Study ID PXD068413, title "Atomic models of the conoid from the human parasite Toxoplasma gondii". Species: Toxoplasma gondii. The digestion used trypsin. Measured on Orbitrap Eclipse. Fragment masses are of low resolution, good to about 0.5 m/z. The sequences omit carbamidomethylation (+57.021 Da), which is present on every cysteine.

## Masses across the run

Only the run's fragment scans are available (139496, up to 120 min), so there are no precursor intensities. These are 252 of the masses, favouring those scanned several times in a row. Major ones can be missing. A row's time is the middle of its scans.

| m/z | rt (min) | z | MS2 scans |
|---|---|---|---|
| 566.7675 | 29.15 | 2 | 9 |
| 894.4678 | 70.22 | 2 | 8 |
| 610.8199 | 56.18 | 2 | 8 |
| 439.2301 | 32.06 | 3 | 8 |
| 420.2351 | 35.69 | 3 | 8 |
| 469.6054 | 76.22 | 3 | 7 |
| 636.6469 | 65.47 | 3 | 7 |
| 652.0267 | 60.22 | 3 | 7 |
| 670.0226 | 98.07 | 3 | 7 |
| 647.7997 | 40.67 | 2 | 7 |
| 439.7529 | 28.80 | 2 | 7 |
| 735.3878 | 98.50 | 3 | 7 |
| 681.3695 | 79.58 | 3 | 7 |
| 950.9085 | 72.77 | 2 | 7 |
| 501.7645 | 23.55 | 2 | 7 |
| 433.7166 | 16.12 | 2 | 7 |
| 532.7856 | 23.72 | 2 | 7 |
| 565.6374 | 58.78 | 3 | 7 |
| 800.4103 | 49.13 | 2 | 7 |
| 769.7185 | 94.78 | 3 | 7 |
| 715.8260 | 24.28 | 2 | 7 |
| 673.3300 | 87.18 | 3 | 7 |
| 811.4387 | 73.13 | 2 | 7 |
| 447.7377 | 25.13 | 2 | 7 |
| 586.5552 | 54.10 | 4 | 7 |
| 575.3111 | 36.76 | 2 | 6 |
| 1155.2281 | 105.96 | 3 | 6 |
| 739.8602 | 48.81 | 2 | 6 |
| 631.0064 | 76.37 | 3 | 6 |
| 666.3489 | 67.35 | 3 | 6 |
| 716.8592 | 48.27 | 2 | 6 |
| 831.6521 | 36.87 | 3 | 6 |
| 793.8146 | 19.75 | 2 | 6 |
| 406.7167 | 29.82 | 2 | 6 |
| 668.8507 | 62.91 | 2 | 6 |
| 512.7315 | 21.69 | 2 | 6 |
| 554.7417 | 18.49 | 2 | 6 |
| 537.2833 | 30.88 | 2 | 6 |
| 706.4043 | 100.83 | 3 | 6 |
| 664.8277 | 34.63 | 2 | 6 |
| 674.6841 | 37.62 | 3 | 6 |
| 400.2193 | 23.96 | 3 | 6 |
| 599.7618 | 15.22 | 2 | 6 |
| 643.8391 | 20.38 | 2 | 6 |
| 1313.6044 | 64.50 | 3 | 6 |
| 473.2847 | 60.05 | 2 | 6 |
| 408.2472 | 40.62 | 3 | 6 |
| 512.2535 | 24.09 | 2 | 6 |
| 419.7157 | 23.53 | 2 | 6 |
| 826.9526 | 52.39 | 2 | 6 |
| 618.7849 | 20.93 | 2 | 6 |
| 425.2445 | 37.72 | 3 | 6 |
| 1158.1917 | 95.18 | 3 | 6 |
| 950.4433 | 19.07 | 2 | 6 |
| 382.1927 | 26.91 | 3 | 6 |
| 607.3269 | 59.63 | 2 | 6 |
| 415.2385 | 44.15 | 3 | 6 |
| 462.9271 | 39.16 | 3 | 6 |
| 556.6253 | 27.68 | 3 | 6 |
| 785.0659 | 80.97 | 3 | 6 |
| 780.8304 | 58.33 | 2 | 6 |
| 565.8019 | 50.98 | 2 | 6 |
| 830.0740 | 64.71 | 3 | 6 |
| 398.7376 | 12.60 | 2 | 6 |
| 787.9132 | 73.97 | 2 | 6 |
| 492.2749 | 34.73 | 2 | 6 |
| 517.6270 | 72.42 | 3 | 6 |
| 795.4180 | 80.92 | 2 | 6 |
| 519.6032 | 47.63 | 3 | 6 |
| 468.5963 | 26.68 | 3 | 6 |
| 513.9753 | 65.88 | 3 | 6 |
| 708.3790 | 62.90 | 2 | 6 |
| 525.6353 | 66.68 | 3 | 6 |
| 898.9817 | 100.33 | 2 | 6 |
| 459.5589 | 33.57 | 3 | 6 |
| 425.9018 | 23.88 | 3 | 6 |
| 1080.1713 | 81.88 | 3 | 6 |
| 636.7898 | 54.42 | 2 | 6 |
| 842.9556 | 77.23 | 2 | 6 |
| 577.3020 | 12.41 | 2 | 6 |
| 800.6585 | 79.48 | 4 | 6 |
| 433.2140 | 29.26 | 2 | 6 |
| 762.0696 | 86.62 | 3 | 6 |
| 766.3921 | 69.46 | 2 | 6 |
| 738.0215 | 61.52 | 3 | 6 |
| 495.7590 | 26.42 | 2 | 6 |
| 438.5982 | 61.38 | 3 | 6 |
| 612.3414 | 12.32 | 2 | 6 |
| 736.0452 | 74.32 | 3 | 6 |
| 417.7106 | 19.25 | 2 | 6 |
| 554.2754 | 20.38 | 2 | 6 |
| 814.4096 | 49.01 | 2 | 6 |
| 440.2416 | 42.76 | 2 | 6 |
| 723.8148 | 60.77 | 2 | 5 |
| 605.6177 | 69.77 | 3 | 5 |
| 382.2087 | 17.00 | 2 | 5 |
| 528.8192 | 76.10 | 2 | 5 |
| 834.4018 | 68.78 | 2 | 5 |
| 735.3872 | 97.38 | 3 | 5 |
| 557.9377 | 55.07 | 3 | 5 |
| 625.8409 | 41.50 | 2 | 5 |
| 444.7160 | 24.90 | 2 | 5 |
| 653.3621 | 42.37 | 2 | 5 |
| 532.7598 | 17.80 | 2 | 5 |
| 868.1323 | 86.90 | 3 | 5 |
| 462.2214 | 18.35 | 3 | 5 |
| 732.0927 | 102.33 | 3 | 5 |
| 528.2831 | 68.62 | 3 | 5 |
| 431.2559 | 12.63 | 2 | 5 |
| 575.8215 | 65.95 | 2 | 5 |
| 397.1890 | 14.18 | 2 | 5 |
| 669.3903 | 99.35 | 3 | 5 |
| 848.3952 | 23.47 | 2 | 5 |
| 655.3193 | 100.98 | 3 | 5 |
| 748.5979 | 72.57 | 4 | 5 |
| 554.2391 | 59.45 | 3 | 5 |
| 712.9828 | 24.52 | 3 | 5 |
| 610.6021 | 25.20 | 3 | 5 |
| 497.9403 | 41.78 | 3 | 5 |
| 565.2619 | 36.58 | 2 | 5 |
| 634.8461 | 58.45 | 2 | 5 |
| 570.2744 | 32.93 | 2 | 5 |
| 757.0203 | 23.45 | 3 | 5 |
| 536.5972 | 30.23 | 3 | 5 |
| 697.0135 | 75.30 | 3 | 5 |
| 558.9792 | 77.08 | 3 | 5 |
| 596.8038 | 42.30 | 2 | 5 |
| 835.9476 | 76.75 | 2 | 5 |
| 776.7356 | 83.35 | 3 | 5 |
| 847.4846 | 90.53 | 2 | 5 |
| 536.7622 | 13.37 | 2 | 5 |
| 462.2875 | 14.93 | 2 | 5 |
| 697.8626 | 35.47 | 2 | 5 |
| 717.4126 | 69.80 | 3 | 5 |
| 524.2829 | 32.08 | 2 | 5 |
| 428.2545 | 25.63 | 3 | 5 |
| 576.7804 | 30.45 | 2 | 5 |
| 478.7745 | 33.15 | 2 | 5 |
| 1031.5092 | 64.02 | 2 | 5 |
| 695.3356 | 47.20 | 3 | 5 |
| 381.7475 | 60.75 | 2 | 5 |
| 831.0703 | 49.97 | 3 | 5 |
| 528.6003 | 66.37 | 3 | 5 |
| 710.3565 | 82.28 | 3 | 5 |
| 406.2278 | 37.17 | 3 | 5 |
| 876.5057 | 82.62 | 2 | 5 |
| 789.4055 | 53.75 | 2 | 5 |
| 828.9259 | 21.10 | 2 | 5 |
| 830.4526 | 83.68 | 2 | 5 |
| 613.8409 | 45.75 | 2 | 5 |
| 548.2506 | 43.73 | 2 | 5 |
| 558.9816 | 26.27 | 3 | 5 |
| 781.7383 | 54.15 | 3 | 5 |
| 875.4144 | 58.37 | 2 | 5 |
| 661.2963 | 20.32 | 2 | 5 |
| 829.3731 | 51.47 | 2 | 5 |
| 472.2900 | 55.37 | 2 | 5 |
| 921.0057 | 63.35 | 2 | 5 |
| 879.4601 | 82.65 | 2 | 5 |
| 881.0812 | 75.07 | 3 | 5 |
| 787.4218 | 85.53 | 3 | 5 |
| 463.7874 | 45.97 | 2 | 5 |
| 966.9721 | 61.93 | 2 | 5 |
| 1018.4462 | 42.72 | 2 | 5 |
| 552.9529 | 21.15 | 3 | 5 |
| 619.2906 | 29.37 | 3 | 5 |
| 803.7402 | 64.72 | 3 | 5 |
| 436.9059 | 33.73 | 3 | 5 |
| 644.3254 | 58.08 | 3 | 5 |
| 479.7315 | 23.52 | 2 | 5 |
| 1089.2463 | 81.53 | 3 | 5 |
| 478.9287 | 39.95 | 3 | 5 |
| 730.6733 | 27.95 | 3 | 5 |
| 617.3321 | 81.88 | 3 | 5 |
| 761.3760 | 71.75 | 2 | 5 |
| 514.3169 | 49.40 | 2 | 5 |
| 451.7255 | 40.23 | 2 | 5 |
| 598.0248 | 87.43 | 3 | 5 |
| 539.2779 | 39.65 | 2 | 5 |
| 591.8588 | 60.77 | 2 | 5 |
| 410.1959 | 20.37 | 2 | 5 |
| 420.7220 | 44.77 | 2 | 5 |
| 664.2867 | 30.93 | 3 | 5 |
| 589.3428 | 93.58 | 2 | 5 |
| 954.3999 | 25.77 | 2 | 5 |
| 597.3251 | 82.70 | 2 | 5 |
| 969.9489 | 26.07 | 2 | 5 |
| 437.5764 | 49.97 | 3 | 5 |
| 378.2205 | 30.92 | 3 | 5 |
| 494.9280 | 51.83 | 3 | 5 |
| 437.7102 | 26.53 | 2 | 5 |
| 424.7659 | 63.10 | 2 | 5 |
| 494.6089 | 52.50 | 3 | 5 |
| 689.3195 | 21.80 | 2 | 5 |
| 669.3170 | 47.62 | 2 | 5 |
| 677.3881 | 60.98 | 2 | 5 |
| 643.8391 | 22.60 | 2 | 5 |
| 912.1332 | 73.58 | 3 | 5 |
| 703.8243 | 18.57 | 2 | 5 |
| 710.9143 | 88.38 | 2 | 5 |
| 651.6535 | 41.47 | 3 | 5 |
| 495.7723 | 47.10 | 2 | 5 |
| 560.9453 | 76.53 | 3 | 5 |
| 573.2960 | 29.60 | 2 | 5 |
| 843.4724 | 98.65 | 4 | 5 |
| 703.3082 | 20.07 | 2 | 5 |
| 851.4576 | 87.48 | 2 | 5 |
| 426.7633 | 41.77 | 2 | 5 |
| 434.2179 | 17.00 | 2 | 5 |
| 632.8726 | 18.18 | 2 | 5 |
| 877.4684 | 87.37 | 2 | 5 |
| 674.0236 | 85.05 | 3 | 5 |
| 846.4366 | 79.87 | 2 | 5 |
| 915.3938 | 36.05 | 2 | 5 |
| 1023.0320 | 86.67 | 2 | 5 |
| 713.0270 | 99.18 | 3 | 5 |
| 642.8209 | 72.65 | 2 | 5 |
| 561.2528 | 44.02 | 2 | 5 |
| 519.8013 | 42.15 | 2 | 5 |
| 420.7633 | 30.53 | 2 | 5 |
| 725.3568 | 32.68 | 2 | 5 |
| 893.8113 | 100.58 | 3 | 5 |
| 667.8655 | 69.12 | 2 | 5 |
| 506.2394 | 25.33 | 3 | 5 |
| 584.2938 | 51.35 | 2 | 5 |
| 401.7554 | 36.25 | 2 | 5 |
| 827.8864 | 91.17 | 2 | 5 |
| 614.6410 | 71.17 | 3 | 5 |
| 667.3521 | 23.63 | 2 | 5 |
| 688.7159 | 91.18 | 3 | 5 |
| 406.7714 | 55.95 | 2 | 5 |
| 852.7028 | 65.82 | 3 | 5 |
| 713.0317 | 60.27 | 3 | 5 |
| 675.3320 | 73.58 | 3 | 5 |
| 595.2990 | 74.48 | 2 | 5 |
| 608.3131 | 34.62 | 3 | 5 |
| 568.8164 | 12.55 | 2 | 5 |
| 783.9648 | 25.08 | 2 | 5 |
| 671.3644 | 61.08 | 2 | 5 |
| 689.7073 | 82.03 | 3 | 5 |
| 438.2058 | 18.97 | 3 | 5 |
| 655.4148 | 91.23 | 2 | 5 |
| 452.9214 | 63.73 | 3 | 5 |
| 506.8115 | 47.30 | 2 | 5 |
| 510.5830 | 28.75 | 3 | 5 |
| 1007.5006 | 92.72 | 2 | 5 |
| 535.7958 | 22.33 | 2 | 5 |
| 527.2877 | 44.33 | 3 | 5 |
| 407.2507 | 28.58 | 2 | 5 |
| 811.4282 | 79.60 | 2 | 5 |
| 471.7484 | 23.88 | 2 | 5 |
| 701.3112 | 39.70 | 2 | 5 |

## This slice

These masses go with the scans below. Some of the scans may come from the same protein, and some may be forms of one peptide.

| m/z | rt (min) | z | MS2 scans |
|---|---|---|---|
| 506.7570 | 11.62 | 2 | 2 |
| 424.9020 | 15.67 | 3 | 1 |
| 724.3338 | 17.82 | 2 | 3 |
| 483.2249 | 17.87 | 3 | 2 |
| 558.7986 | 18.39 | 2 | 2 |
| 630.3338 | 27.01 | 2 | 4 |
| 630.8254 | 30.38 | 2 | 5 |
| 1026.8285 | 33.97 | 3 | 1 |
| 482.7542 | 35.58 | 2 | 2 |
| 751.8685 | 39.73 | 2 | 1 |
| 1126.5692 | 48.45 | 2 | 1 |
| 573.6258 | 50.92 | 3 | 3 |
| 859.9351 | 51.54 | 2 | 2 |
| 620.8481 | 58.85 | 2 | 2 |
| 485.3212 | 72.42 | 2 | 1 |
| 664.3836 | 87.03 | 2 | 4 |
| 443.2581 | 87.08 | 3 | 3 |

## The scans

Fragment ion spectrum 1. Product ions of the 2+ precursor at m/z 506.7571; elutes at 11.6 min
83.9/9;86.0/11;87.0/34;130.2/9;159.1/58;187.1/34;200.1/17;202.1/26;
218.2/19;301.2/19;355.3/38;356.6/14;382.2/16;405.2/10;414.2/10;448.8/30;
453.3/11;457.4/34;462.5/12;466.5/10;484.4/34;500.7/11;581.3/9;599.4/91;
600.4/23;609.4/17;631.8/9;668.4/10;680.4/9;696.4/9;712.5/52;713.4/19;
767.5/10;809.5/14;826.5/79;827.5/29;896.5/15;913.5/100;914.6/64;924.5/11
Matches: {"VSNIDEHAK": "very high, 99%"}
Protein: DUF6827 domain-containing protein (TGME49_306650, S8G6Z4)
Annotation:
83.9/9 = ?;86.0/11 = Imm-L/I;87.0/34 = ?;130.2/9 = y1-NH3;159.1/58 = a2;187.1/34 = b2;200.1/17 = y2-H2O;202.1/26 = ?;
218.2/19 = y2;301.2/19 = b3;355.3/38 = y3;356.6/14 = ?;382.2/16 = ?;405.2/10 = ?;414.2/10 = b4;448.8/30 = ?;
453.3/11 = ?;457.4/34 = y8^2+;462.5/12 = ?;466.5/10 = ?;484.4/34 = y4;500.7/11 = ?;581.3/9 = ?;599.4/91 = y5;
600.4/23 = y5 13C;609.4/17 = ?;631.8/9 = ?;668.4/10 = ?;680.4/9 = ?;696.4/9 = ?;712.5/52 = y6;713.4/19 = y6 13C;
767.5/10 = a7;809.5/14 = y7-NH3;826.5/79 = y7;827.5/29 = y7 13C;896.5/15 = y8-NH3;913.5/100 = y8;914.6/64 = y8 13C;924.5/11 = ?

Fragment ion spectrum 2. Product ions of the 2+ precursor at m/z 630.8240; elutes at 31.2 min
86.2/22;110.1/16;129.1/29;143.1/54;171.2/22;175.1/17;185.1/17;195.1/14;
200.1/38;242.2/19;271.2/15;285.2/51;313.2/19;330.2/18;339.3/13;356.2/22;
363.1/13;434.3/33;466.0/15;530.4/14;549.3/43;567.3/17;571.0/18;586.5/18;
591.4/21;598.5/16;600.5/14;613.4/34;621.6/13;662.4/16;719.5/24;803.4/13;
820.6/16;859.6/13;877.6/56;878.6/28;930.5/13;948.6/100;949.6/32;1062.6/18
Matches: {"AAGIAGTGLN[Deamidated]ASEK": "very high, 98%"}
Protein: DUF6827 domain-containing protein (TGME49_306650, S8G6Z4)
Annotation:
86.2/22 = Imm-L/I;110.1/16 = ?;129.1/29 = y1-H2O;143.1/54 = b2;171.2/22 = ?;175.1/17 = ?;185.1/17 = ?;195.1/14 = ?;
200.1/38 = b3;242.2/19 = ?;271.2/15 = ?;285.2/51 = a4;313.2/19 = b4;330.2/18 = ?;339.3/13 = ?;356.2/22 = a5;
363.1/13 = y3;434.3/33 = y4;466.0/15 = y10-H2O^2+;530.4/14 = ?;549.3/43 = y5;567.3/17 = ?;571.0/18 = ?;586.5/18 = y13-H2O^2+;
591.4/21 = ?;598.5/16 = ?;600.5/14 = ?;613.4/34 = ?;621.6/13 = ?;662.4/16 = y6;719.5/24 = y7;803.4/13 = y8-NH3;
820.6/16 = y8;859.6/13 = ?;877.6/56 = y9;878.6/28 = y9 13C;930.5/13 = y10-H2O;948.6/100 = y10;949.6/32 = y10 13C;1062.6/18 = ?

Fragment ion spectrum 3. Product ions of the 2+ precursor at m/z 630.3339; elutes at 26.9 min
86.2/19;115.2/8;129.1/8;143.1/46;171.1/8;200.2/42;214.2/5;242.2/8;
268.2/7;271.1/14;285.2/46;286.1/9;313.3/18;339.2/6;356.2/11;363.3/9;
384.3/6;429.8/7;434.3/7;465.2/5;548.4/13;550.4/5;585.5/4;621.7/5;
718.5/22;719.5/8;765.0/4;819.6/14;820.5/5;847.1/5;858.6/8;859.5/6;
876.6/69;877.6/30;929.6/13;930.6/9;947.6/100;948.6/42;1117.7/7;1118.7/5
Relative to scan 2, this peptide measures about 0.98 Da lighter. Shared peaks include that scan's b2, b3, b4, y3 and y4.
Matches: {"AAGIAGTGLNASEK": "very high, 99%"}
Protein: DUF6827 domain-containing protein (TGME49_306650, S8G6Z4)
Annotation:
86.2/19 = Imm-L/I;115.2/8 = a2;129.1/8 = y1-H2O;143.1/46 = b2;171.1/8 = ?;200.2/42 = b3;214.2/5 = ?;242.2/8 = ?;
268.2/7 = ?;271.1/14 = ?;285.2/46 = a4;286.1/9 = ?;313.3/18 = b4;339.2/6 = ?;356.2/11 = a5;363.3/9 = y3;
384.3/6 = b5;429.8/7 = y9-H2O^2+;434.3/7 = y4;465.2/5 = ?;548.4/13 = y5;550.4/5 = y12-H2O^2+;585.5/4 = ?;621.7/5 = ?;
718.5/22 = y7;719.5/8 = y7 13C;765.0/4 = ?;819.6/14 = y8;820.5/5 = y8 13C;847.1/5 = ?;858.6/8 = y9-H2O;859.5/6 = ?;
876.6/69 = y9;877.6/30 = y9 13C;929.6/13 = y10-H2O;930.6/9 = y10-H2O 13C;947.6/100 = y10;948.6/42 = y10 13C;1117.7/7 = y12;1118.7/5 = y12 13C

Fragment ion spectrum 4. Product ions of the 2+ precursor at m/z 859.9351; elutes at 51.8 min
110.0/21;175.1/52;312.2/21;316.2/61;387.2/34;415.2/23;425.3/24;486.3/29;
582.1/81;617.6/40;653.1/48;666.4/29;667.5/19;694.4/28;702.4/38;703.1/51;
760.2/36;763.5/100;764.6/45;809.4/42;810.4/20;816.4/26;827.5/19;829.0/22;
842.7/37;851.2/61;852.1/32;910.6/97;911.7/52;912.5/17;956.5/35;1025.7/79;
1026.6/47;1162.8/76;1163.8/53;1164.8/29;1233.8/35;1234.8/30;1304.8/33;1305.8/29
Matches: {"AEDVAAHDFPQLLHR": "very high, 99%"}
Protein: DUF6827 domain-containing protein (TGME49_306650, S8G6Z4)
Annotation:
110.0/21 = Imm-H;175.1/52 = y1;312.2/21 = y2;316.2/61 = b3;387.2/34 = a4;415.2/23 = b4;425.3/24 = y3;486.3/29 = b5;
582.1/81 = y9^2+;617.6/40 = y10^2+;653.1/48 = y11^2+;666.4/29 = y5;667.5/19 = ?;694.4/28 = b7;702.4/38 = y12^2+;703.1/51 = ?;
760.2/36 = y13^2+;763.5/100 = y6;764.6/45 = y6 13C;809.4/42 = b8;810.4/20 = b8 13C;816.4/26 = ?;827.5/19 = ?;829.0/22 = ?;
842.7/37 = ?;851.2/61 = precursor-H2O^2+;852.1/32 = ?;910.6/97 = y7;911.7/52 = y7 13C;912.5/17 = ?;956.5/35 = b9;1025.7/79 = y8;
1026.6/47 = y8 13C;1162.8/76 = y9;1163.8/53 = y9 13C;1164.8/29 = ?;1233.8/35 = y10;1234.8/30 = y10 13C;1304.8/33 = y11;1305.8/29 = y11 13C

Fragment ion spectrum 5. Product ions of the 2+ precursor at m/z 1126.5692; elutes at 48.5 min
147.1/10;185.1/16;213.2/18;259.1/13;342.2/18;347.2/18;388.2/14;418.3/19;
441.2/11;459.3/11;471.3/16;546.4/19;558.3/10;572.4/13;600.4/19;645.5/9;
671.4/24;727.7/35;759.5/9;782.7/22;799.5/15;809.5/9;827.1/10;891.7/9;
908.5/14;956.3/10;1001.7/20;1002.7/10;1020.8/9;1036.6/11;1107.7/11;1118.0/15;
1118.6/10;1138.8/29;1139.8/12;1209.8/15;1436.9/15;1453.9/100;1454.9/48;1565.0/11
Matches: {"VIEEEAQPFAHNQNVQASLK": "very high, 99%"}
Protein: DUF6827 domain-containing protein (TGME49_306650, S8G6Z4)
Annotation:
147.1/10 = y1;185.1/16 = a2;213.2/18 = b2;259.1/13 = ?;342.2/18 = b3;347.2/18 = y3;388.2/14 = ?;418.3/19 = y4;
441.2/11 = ?;459.3/11 = ?;471.3/16 = b4;546.4/19 = y5;558.3/10 = ?;572.4/13 = a5;600.4/19 = b5;645.5/9 = y6;
671.4/24 = b6;727.7/35 = y13^2+;759.5/9 = y7;782.7/22 = ?;799.5/15 = b7;809.5/9 = ?;827.1/10 = y15^2+;891.7/9 = y16^2+;
908.5/14 = ?;956.3/10 = y17^2+;1001.7/20 = y9;1002.7/10 = y9 13C;1020.8/9 = y18^2+;1036.6/11 = ?;1107.7/11 = ?;1118.0/15 = precursor-H2O^2+;
1118.6/10 = ?;1138.8/29 = y10;1139.8/12 = y10 13C;1209.8/15 = y11;1436.9/15 = y13-NH3;1453.9/100 = y13;1454.9/48 = y13 13C;1565.0/11 = ?

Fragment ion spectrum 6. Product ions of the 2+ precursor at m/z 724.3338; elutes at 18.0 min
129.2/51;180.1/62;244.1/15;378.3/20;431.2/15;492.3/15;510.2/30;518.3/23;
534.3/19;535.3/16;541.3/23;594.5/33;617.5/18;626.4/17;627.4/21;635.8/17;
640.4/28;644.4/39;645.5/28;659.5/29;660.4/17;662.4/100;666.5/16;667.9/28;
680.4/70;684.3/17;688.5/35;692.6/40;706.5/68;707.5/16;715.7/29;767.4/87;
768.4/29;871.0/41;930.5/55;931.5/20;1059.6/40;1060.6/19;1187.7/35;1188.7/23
Matches: {"LM[Oxidation]KEYPEYCAK": "very high, 99%"}
Protein: DUF6827 domain-containing protein (TGME49_306650, S8G6Z4)
Annotation:
129.2/51 = y1-H2O;180.1/62 = ?;244.1/15 = ?;378.3/20 = y3;431.2/15 = ?;492.3/15 = ?;510.2/30 = ?;518.3/23 = b4;
534.3/19 = ?;535.3/16 = ?;541.3/23 = y4;594.5/33 = y9^2+;617.5/18 = ?;626.4/17 = ?;627.4/21 = ?;635.8/17 = ?;
640.4/28 = ?;644.4/39 = ?;645.5/28 = ?;659.5/29 = ?;660.4/17 = ?;662.4/100 = ?;666.5/16 = ?;667.9/28 = y10^2+;
680.4/70 = ?;684.3/17 = ?;688.5/35 = ?;692.6/40 = ?;706.5/68 = ?;707.5/16 = ?;715.7/29 = precursor-H2O^2+;767.4/87 = y6;
768.4/29 = y6 13C;871.0/41 = ?;930.5/55 = y7;931.5/20 = y7 13C;1059.6/40 = y8;1060.6/19 = y8 13C;1187.7/35 = y9;1188.7/23 = y9 13C

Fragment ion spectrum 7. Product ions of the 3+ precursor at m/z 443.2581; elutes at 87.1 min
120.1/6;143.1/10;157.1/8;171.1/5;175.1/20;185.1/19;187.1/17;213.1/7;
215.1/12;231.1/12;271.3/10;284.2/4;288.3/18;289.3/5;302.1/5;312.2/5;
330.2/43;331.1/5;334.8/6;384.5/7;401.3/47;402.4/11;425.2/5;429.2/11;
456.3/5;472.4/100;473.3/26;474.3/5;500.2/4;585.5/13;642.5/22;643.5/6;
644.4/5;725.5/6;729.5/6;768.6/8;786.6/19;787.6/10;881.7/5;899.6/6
Matches: {"VDDVLGSGLALLR": "very high, 99%"}
Protein: DUF6827 domain-containing protein (TGME49_306650, S8G6Z4)
Annotation:
120.1/6 = ?;143.1/10 = ?;157.1/8 = y1-H2O;171.1/5 = ?;175.1/20 = y1;185.1/19 = ?;187.1/17 = a2;213.1/7 = ?;
215.1/12 = b2;231.1/12 = ?;271.3/10 = y2-NH3;284.2/4 = ?;288.3/18 = y2;289.3/5 = ?;302.1/5 = a3;312.2/5 = b3-H2O;
330.2/43 = b3;331.1/5 = ?;334.8/6 = b7-H2O^2+;384.5/7 = ?;401.3/47 = y3;402.4/11 = y3 13C;425.2/5 = ?;429.2/11 = b4;
456.3/5 = ?;472.4/100 = y4;473.3/26 = y4 13C;474.3/5 = ?;500.2/4 = ?;585.5/13 = y5;642.5/22 = y6;643.5/6 = y6 13C;
644.4/5 = ?;725.5/6 = b8-H2O;729.5/6 = y7;768.6/8 = y8-H2O;786.6/19 = y8;787.6/10 = y8 13C;881.7/5 = y9-H2O;899.6/6 = y9

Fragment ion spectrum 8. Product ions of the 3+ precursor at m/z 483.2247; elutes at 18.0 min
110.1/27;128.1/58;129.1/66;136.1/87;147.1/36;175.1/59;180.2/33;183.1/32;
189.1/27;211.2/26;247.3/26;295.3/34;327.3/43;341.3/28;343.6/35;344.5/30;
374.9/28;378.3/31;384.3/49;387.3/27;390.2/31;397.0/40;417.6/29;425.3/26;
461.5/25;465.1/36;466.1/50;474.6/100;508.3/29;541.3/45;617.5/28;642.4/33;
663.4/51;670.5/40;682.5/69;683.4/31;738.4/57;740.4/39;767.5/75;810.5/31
The same neutral mass as scan 6, at another charge and at about the same time. The peaks in common include scan 6's y3, y4 and y6.
Matches: {"LM[Oxidation]KEYPEYCAK": "very high, 99%"}
Protein: DUF6827 domain-containing protein (TGME49_306650, S8G6Z4)
Annotation:
110.1/27 = y2^2+;128.1/58 = ?;129.1/66 = y1-H2O;136.1/87 = Imm-Y;147.1/36 = y1;175.1/59 = ?;180.2/33 = ?;183.1/32 = ?;
189.1/27 = ?;211.2/26 = ?;247.3/26 = ?;295.3/34 = ?;327.3/43 = ?;341.3/28 = b5^2+;343.6/35 = ?;344.5/30 = ?;
374.9/28 = ?;378.3/31 = y3;384.3/49 = y6^2+;387.3/27 = ?;390.2/31 = ?;397.0/40 = y9^3+;417.6/29 = ?;425.3/26 = ?;
461.5/25 = ?;465.1/36 = ?;466.1/50 = y7^2+;474.6/100 = ?;508.3/29 = ?;541.3/45 = y4;617.5/28 = ?;642.4/33 = ?;
663.4/51 = ?;670.5/40 = y5;682.5/69 = ?;683.4/31 = ?;738.4/57 = ?;740.4/39 = ?;767.5/75 = y6;810.5/31 = ?

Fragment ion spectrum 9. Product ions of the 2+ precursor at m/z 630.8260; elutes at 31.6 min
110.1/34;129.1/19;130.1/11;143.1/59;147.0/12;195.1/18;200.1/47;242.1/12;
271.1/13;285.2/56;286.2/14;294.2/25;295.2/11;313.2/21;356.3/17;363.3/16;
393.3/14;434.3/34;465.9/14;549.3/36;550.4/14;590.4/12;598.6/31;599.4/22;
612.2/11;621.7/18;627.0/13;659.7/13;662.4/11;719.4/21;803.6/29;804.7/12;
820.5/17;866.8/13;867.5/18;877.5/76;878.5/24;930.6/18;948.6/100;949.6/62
Same precursor as scan 2 and at about the same time. Shared peaks include scan 2's y3, y4, y5, y6, y7, y8, y9 and y10.
Matches: {"AAGIAGTGLN[Deamidated]ASEK": "very high, 98%"}
Protein: DUF6827 domain-containing protein (TGME49_306650, S8G6Z4)
Annotation:
110.1/34 = ?;129.1/19 = ?;130.1/11 = ?;143.1/59 = b2;147.0/12 = y1;195.1/18 = ?;200.1/47 = b3;242.1/12 = ?;
271.1/13 = ?;285.2/56 = a4;286.2/14 = ?;294.2/25 = ?;295.2/11 = ?;313.2/21 = b4;356.3/17 = a5;363.3/16 = y3;
393.3/14 = ?;434.3/34 = y4;465.9/14 = ?;549.3/36 = y5;550.4/14 = y5 13C;590.4/12 = ?;598.6/31 = ?;599.4/22 = b8;
612.2/11 = ?;621.7/18 = precursor-H2O^2+;627.0/13 = ?;659.7/13 = ?;662.4/11 = y6;719.4/21 = y7;803.6/29 = ?;804.7/12 = ?;
820.5/17 = y8;866.8/13 = ?;867.5/18 = ?;877.5/76 = y9;878.5/24 = y9 13C;930.6/18 = ?;948.6/100 = y10;949.6/62 = y10 13C

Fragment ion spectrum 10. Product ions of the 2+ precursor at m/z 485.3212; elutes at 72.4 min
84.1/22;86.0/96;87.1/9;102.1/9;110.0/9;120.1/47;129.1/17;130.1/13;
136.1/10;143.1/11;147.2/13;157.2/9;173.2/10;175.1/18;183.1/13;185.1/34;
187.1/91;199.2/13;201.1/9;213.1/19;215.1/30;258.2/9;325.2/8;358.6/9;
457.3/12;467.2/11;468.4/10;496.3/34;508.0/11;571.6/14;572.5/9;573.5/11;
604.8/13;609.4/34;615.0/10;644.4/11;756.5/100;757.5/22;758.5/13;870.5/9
Matches: {"VLLALLAEK": "very high, 99%"}
Protein: HEAT repeat-containing protein (TGME49_305040, A0A125YZ95)
Annotation:
84.1/22 = ?;86.0/96 = Imm-L/I;87.1/9 = ?;102.1/9 = ?;110.0/9 = ?;120.1/47 = ?;129.1/17 = y1-H2O;130.1/13 = ?;
136.1/10 = ?;143.1/11 = ?;147.2/13 = y1;157.2/9 = ?;173.2/10 = ?;175.1/18 = ?;183.1/13 = ?;185.1/34 = a2;
187.1/91 = ?;199.2/13 = ?;201.1/9 = ?;213.1/19 = b2;215.1/30 = ?;258.2/9 = y2-H2O;325.2/8 = ?;358.6/9 = ?;
457.3/12 = ?;467.2/11 = ?;468.4/10 = ?;496.3/34 = ?;508.0/11 = ?;571.6/14 = ?;572.5/9 = ?;573.5/11 = y5;
604.8/13 = ?;609.4/34 = ?;615.0/10 = ?;644.4/11 = y6;756.5/100 = ?;757.5/22 = ?;758.5/13 = ?;870.5/9 = y8

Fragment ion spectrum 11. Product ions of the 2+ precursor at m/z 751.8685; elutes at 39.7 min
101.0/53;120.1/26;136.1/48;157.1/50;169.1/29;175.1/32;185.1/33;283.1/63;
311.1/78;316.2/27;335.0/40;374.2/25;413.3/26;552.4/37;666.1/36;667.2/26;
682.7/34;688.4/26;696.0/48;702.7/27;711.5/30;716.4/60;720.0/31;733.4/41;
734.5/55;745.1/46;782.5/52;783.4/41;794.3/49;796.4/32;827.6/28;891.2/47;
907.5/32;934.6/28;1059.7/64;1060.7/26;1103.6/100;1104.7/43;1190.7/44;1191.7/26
Matches: {"ALQSPVLQTDDCR": "very high, 99%"}
Protein: HEAT repeat-containing protein (TGME49_305040, A0A125YZ95)
Annotation:
101.0/53 = ?;120.1/26 = ?;136.1/48 = ?;157.1/50 = a2 or y1-H2O;169.1/29 = ?;175.1/32 = y1;185.1/33 = b2;283.1/63 = ?;
311.1/78 = ?;316.2/27 = ?;335.0/40 = y2;374.2/25 = ?;413.3/26 = ?;552.4/37 = y9^2+;666.1/36 = y5;667.2/26 = ?;
682.7/34 = ?;688.4/26 = ?;696.0/48 = ?;702.7/27 = ?;711.5/30 = ?;716.4/60 = y12^2+;720.0/31 = ?;733.4/41 = ?;
734.5/55 = ?;745.1/46 = ?;782.5/52 = ?;783.4/41 = ?;794.3/49 = y6;796.4/32 = ?;827.6/28 = ?;891.2/47 = ?;
907.5/32 = y7;934.6/28 = ?;1059.7/64 = ?;1060.7/26 = ?;1103.6/100 = y9;1104.7/43 = y9 13C;1190.7/44 = y10;1191.7/26 = y10 13C

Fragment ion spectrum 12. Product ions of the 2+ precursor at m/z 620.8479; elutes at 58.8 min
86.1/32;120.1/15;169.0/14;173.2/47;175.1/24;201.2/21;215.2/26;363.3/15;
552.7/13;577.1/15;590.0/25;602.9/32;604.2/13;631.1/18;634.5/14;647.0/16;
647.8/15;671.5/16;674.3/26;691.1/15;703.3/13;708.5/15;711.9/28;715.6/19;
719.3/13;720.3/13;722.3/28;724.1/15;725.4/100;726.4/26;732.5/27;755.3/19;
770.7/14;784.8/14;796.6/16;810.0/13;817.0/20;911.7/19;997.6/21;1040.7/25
Matches: {"SLEDAPVAIVAR": "very high, 99%"}
Protein: HEAT repeat-containing protein (TGME49_305040, A0A125YZ95)
Annotation:
86.1/32 = Imm-L/I;120.1/15 = ?;169.0/14 = ?;173.2/47 = a2;175.1/24 = y1;201.2/21 = b2;215.2/26 = ?;363.3/15 = y7^2+;
552.7/13 = ?;577.1/15 = ?;590.0/25 = ?;602.9/32 = ?;604.2/13 = ?;631.1/18 = ?;634.5/14 = ?;647.0/16 = ?;
647.8/15 = ?;671.5/16 = ?;674.3/26 = ?;691.1/15 = ?;703.3/13 = ?;708.5/15 = y7-NH3;711.9/28 = ?;715.6/19 = ?;
719.3/13 = ?;720.3/13 = ?;722.3/28 = ?;724.1/15 = ?;725.4/100 = y7;726.4/26 = y7 13C;732.5/27 = ?;755.3/19 = ?;
770.7/14 = ?;784.8/14 = ?;796.6/16 = y8;810.0/13 = ?;817.0/20 = ?;911.7/19 = y9;997.6/21 = ?;1040.7/25 = y10

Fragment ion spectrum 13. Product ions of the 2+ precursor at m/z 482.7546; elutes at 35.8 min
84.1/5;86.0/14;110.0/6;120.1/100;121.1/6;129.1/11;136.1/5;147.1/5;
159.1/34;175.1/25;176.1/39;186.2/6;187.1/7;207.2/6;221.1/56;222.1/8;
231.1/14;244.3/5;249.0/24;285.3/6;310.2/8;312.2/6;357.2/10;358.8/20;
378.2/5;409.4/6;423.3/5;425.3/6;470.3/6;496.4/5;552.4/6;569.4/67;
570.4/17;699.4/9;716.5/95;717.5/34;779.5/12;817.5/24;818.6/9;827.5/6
Matches: {"FTFSGLHR": "high, 90%"}
Protein: DUF6827 domain-containing protein (TGME49_306650, S8G6Z4)
Annotation:
84.1/5 = ?;86.0/14 = Imm-L/I;110.0/6 = Imm-H;120.1/100 = ?;121.1/6 = ?;129.1/11 = ?;136.1/5 = ?;147.1/5 = ?;
159.1/34 = ?;175.1/25 = y1;176.1/39 = ?;186.2/6 = ?;187.1/7 = ?;207.2/6 = ?;221.1/56 = a2;222.1/8 = ?;
231.1/14 = b2-H2O;244.3/5 = ?;249.0/24 = b2;285.3/6 = y5^2+;310.2/8 = ?;312.2/6 = y2;357.2/10 = ?;358.8/20 = y6^2+;
378.2/5 = b3-H2O;409.4/6 = y7^2+;423.3/5 = ?;425.3/6 = y3;470.3/6 = ?;496.4/5 = ?;552.4/6 = y5-NH3;569.4/67 = y5;
570.4/17 = y5 13C;699.4/9 = y6-NH3;716.5/95 = y6;717.5/34 = y6 13C;779.5/12 = ?;817.5/24 = y7;818.6/9 = y7 13C;827.5/6 = ?

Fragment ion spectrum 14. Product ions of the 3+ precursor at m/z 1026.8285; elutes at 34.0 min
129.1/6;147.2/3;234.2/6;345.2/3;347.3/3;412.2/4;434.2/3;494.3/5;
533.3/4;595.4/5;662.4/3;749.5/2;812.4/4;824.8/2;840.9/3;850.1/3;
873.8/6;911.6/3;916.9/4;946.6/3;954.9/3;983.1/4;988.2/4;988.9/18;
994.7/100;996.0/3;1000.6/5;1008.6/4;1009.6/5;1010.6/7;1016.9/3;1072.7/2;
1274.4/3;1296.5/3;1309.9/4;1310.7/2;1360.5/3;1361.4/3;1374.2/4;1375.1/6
Matches: no confident match

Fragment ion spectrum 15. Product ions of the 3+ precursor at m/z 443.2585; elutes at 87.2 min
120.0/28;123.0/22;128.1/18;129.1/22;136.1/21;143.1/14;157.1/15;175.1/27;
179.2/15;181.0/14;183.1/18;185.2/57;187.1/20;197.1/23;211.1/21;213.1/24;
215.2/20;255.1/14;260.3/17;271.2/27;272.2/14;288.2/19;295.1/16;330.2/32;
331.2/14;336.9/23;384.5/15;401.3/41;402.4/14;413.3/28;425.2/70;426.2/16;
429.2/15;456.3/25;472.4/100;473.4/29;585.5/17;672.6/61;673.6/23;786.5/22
Same precursor as scan 7 and at about the same time. The peaks in common include scan 7's b3, b4, y1, y2, y3, y4, y5 and y8.
Matches: {"VDDVLGSGLALLR": "very high, 99%"}
Protein: DUF6827 domain-containing protein (TGME49_306650, S8G6Z4)
Annotation:
120.0/28 = ?;123.0/22 = ?;128.1/18 = ?;129.1/22 = ?;136.1/21 = ?;143.1/14 = ?;157.1/15 = y1-H2O;175.1/27 = y1;
179.2/15 = ?;181.0/14 = ?;183.1/18 = ?;185.2/57 = ?;187.1/20 = a2;197.1/23 = ?;211.1/21 = ?;213.1/24 = ?;
215.2/20 = b2;255.1/14 = ?;260.3/17 = ?;271.2/27 = y2-NH3;272.2/14 = ?;288.2/19 = y2;295.1/16 = ?;330.2/32 = b3;
331.2/14 = ?;336.9/23 = ?;384.5/15 = ?;401.3/41 = y3;402.4/14 = y3 13C;413.3/28 = ?;425.2/70 = ?;426.2/16 = ?;
429.2/15 = b4;456.3/25 = ?;472.4/100 = y4;473.4/29 = y4 13C;585.5/17 = y5;672.6/61 = ?;673.6/23 = ?;786.5/22 = y8

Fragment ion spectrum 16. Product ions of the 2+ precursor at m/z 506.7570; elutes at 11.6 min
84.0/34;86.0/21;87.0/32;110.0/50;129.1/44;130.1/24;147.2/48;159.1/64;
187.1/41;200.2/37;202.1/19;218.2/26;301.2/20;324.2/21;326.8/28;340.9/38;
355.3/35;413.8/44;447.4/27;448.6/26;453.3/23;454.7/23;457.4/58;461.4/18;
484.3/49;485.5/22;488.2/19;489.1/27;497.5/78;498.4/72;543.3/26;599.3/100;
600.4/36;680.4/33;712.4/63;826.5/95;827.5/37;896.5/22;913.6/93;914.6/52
Same precursor as scan 1 and at about the same time. The peaks in common include scan 1's y2, y3, y4, y5, y6, y7, y8 and y8^2+.
Matches: {"VSNIDEHAK": "very high, 99%"}
Protein: DUF6827 domain-containing protein (TGME49_306650, S8G6Z4)
Annotation:
84.0/34 = ?;86.0/21 = Imm-L/I;87.0/32 = ?;110.0/50 = Imm-H;129.1/44 = y1-H2O;130.1/24 = ?;147.2/48 = y1;159.1/64 = a2;
187.1/41 = b2;200.2/37 = y2-H2O;202.1/19 = ?;218.2/26 = y2;301.2/20 = b3;324.2/21 = ?;326.8/28 = ?;340.9/38 = ?;
355.3/35 = y3;413.8/44 = y7^2+;447.4/27 = ?;448.6/26 = ?;453.3/23 = ?;454.7/23 = ?;457.4/58 = y8^2+;461.4/18 = ?;
484.3/49 = y4;485.5/22 = ?;488.2/19 = ?;489.1/27 = ?;497.5/78 = precursor-H2O^2+;498.4/72 = ?;543.3/26 = ?;599.3/100 = y5;
600.4/36 = y5 13C;680.4/33 = ?;712.4/63 = y6;826.5/95 = y7;827.5/37 = y7 13C;896.5/22 = y8-NH3;913.6/93 = y8;914.6/52 = y8 13C

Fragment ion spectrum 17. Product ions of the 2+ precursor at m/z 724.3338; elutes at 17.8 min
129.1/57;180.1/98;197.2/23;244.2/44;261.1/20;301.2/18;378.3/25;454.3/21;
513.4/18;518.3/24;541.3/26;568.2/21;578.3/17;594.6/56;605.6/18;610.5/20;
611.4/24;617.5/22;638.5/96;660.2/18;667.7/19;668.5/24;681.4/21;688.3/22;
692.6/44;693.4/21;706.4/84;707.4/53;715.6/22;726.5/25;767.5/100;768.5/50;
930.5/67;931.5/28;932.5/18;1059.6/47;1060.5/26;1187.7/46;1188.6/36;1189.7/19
Same precursor as scan 6 and at about the same time. The peaks in common include that scan's b4, y3, y4, y6, y7, y8, y9 and y9^2+.
Matches: {"LM[Oxidation]KEYPEYCAK": "very high, 99%"}
Protein: DUF6827 domain-containing protein (TGME49_306650, S8G6Z4)
Annotation:
129.1/57 = y1-H2O;180.1/98 = ?;197.2/23 = ?;244.2/44 = ?;261.1/20 = b2;301.2/18 = ?;378.3/25 = y3;454.3/21 = b7^2+;
513.4/18 = ?;518.3/24 = b4;541.3/26 = y4;568.2/21 = ?;578.3/17 = ?;594.6/56 = y9^2+;605.6/18 = ?;610.5/20 = ?;
611.4/24 = ?;617.5/22 = ?;638.5/96 = ?;660.2/18 = ?;667.7/19 = ?;668.5/24 = ?;681.4/21 = b5;688.3/22 = ?;
692.6/44 = ?;693.4/21 = ?;706.4/84 = ?;707.4/53 = ?;715.6/22 = precursor-H2O^2+;726.5/25 = ?;767.5/100 = y6;768.5/50 = y6 13C;
930.5/67 = y7;931.5/28 = y7 13C;932.5/18 = ?;1059.6/47 = y8;1060.5/26 = y8 13C;1187.7/46 = y9;1188.6/36 = y9 13C;1189.7/19 = ?

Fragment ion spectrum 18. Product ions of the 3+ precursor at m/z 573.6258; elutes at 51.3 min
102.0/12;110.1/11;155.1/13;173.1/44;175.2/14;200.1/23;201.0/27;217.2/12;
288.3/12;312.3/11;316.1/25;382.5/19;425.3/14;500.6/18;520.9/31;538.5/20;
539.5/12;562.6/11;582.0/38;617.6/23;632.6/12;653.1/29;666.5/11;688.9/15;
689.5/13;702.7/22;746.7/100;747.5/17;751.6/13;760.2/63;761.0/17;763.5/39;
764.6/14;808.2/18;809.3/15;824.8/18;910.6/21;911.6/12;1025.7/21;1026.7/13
The same neutral mass as scan 4, in a different charge state. Recurring here: that scan's y6, y7, y8, y9^2+, y10^2+, y11^2+, y12^2+ and y13^2+.
Matches: {"AEDVAAHDFPQLLHR": "very high, 99%"}
Protein: DUF6827 domain-containing protein (TGME49_306650, S8G6Z4)
Annotation:
102.0/12 = ?;110.1/11 = Imm-H;155.1/13 = ?;173.1/44 = a2;175.2/14 = y1;200.1/23 = ?;201.0/27 = b2;217.2/12 = ?;
288.3/12 = a3;312.3/11 = y2;316.1/25 = b3;382.5/19 = y6^2+ or y9-H2O^3+;425.3/14 = y3;500.6/18 = ?;520.9/31 = ?;538.5/20 = y4;
539.5/12 = ?;562.6/11 = ?;582.0/38 = y9^2+;617.6/23 = y10^2+;632.6/12 = ?;653.1/29 = y11^2+;666.5/11 = y5;688.9/15 = ?;
689.5/13 = ?;702.7/22 = y12^2+;746.7/100 = ?;747.5/17 = ?;751.6/13 = ?;760.2/63 = y13^2+;761.0/17 = ?;763.5/39 = y6;
764.6/14 = y6 13C;808.2/18 = ?;809.3/15 = ?;824.8/18 = y14^2+;910.6/21 = y7;911.6/12 = y7 13C;1025.7/21 = y8;1026.7/13 = y8 13C

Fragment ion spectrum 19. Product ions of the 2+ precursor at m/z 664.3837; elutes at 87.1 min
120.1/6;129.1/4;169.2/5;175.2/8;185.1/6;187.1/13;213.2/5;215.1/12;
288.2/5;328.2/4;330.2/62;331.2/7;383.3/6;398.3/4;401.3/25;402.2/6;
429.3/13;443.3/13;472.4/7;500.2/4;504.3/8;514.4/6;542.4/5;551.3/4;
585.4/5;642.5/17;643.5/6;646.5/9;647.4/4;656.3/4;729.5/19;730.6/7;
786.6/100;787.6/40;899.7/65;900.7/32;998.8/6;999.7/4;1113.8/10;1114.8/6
Same neutral mass as scan 7, in a different charge state and at about the same time. Shared peaks include scan 7's y1, y2, y4, y5, y6, y7, y8 and y9.
Matches: {"VDDVLGSGLALLR": "very high, 99%"}
Protein: DUF6827 domain-containing protein (TGME49_306650, S8G6Z4)
Annotation:
120.1/6 = ?;129.1/4 = ?;169.2/5 = ?;175.2/8 = y1;185.1/6 = ?;187.1/13 = a2;213.2/5 = ?;215.1/12 = b2;
288.2/5 = y2;328.2/4 = ?;330.2/62 = b3;331.2/7 = ?;383.3/6 = y3-H2O;398.3/4 = ?;401.3/25 = a4 or y3;402.2/6 = ?;
429.3/13 = b4;443.3/13 = ?;472.4/7 = y4;500.2/4 = ?;504.3/8 = ?;514.4/6 = a5;542.4/5 = b5;551.3/4 = ?;
585.4/5 = y5;642.5/17 = y6;643.5/6 = y6 13C;646.5/9 = ?;647.4/4 = ?;656.3/4 = ?;729.5/19 = y7;730.6/7 = y7 13C;
786.6/100 = y8;787.6/40 = y8 13C;899.7/65 = y9;900.7/32 = y9 13C;998.8/6 = y10;999.7/4 = y10 13C;1113.8/10 = y11;1114.8/6 = y11 13C

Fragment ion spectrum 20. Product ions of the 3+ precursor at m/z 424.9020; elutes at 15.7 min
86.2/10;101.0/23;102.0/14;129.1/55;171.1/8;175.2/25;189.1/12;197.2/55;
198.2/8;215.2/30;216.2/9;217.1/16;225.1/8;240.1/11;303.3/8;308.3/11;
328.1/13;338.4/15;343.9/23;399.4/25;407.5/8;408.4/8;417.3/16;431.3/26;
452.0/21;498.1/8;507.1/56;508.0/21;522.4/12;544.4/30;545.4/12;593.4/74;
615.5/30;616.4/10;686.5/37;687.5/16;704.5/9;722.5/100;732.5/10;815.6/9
Matches: {"EIQSEAALQKR": "very high, 99%"}
Protein: DUF6827 domain-containing protein (TGME49_306650, S8G6Z4)
Annotation:
86.2/10 = Imm-L/I;101.0/23 = ?;102.0/14 = ?;129.1/55 = ?;171.1/8 = ?;175.2/25 = y1;189.1/12 = ?;197.2/55 = ?;
198.2/8 = ?;215.2/30 = a2;216.2/9 = ?;217.1/16 = ?;225.1/8 = b2-H2O;240.1/11 = ?;303.3/8 = y2;308.3/11 = y5^2+;
328.1/13 = ?;338.4/15 = ?;343.9/23 = y6^2+;399.4/25 = y7-H2O^2+;407.5/8 = ?;408.4/8 = y7^2+;417.3/16 = ?;431.3/26 = y3;
452.0/21 = y8^2+;498.1/8 = ?;507.1/56 = ?;508.0/21 = ?;522.4/12 = ?;544.4/30 = y4;545.4/12 = y4 13C;593.4/74 = ?;
615.5/30 = y5;616.4/10 = y5 13C;686.5/37 = y6;687.5/16 = y6 13C;704.5/9 = ?;722.5/100 = ?;732.5/10 = ?;815.6/9 = y7

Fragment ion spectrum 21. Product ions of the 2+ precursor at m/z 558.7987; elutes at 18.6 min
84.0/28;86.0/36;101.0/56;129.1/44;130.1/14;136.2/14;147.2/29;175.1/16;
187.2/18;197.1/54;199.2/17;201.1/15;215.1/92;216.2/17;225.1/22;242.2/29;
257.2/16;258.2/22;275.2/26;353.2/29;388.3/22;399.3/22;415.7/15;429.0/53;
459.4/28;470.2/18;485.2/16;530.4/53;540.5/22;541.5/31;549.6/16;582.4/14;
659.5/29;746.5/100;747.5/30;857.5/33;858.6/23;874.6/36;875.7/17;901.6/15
Compared with scan 20, this peptide measures about 156.10 Da lighter. Moved by the same mass: that scan's y2 to 147.2 (y1 here), y3 to 275.2 (y2 here), y4 to 388.3 (y3 here), y5 to 459.4 (y4 here), y6 to 530.4 (y5 here).
Matches: {"EIQSEAALQK": "very high, 99%"}
Protein: DUF6827 domain-containing protein (TGME49_306650, S8G6Z4)
Annotation:
84.0/28 = ?;86.0/36 = Imm-L/I;101.0/56 = ?;129.1/44 = y1-H2O;130.1/14 = ?;136.2/14 = ?;147.2/29 = y1;175.1/16 = ?;
187.2/18 = ?;197.1/54 = ?;199.2/17 = ?;201.1/15 = ?;215.1/92 = a2;216.2/17 = ?;225.1/22 = b2-H2O;242.2/29 = ?;
257.2/16 = y2-H2O;258.2/22 = y2-NH3;275.2/26 = y2;353.2/29 = b3-H2O;388.3/22 = y3;399.3/22 = ?;415.7/15 = ?;429.0/53 = y8-H2O^2+;
459.4/28 = y4;470.2/18 = ?;485.2/16 = ?;530.4/53 = y5;540.5/22 = ?;541.5/31 = ?;549.6/16 = ?;582.4/14 = ?;
659.5/29 = y6;746.5/100 = y7;747.5/30 = y7 13C;857.5/33 = y8-NH3;858.6/23 = y8-NH3 13C;874.6/36 = y8;875.7/17 = y8 13C;901.6/15 = ?

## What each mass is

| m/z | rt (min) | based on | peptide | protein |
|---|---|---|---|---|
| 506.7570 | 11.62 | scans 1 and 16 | VSNIDEHAK | DUF6827 domain-containing protein (S8G6Z4) |
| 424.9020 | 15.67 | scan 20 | EIQSEAALQKR | DUF6827 domain-containing protein (S8G6Z4) |
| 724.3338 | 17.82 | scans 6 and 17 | LM[Oxidation]KEYPEYCAK | DUF6827 domain-containing protein (S8G6Z4) |
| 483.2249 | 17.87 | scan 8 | LM[Oxidation]KEYPEYCAK | DUF6827 domain-containing protein (S8G6Z4) |
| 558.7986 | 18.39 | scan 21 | EIQSEAALQK | DUF6827 domain-containing protein (S8G6Z4) |
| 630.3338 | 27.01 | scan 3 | AAGIAGTGLNASEK | DUF6827 domain-containing protein (S8G6Z4) |
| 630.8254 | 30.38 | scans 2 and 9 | AAGIAGTGLN[Deamidated]ASEK | DUF6827 domain-containing protein (S8G6Z4) |
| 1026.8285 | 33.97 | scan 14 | no label | - |
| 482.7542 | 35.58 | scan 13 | FTFSGLHR | DUF6827 domain-containing protein (S8G6Z4) |
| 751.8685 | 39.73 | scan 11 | ALQSPVLQTDDCR | HEAT repeat-containing protein (A0A125YZ95) |
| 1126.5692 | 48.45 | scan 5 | VIEEEAQPFAHNQNVQASLK | DUF6827 domain-containing protein (S8G6Z4) |
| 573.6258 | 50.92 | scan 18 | AEDVAAHDFPQLLHR | DUF6827 domain-containing protein (S8G6Z4) |
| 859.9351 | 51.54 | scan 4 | AEDVAAHDFPQLLHR | DUF6827 domain-containing protein (S8G6Z4) |
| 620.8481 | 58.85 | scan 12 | SLEDAPVAIVAR | HEAT repeat-containing protein (A0A125YZ95) |
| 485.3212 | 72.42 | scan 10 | VLLALLAEK | HEAT repeat-containing protein (A0A125YZ95) |
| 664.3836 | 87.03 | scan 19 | VDDVLGSGLALLR | DUF6827 domain-containing protein (S8G6Z4) |
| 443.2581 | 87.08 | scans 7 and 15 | VDDVLGSGLALLR | DUF6827 domain-containing protein (S8G6Z4) |

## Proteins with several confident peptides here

- Scans 1, 2, 3, 4, 5, 6, 7, 8, 9, 13, 15, 16, 17, 18, 19, 20 and 21: 9 peptides of DUF6827 domain-containing protein (TGME49_306650, S8G6Z4). These scans cover residues 112-137, 169-188, 217-239, 248-271 and 276-283 of its 286 residues.
- Scans 10, 11 and 12: 3 peptides of HEAT repeat-containing protein (TGME49_305040, A0A125YZ95). These scans cover residues 136-147, 1046-1058 and 1134-1142 of its 1173 residues.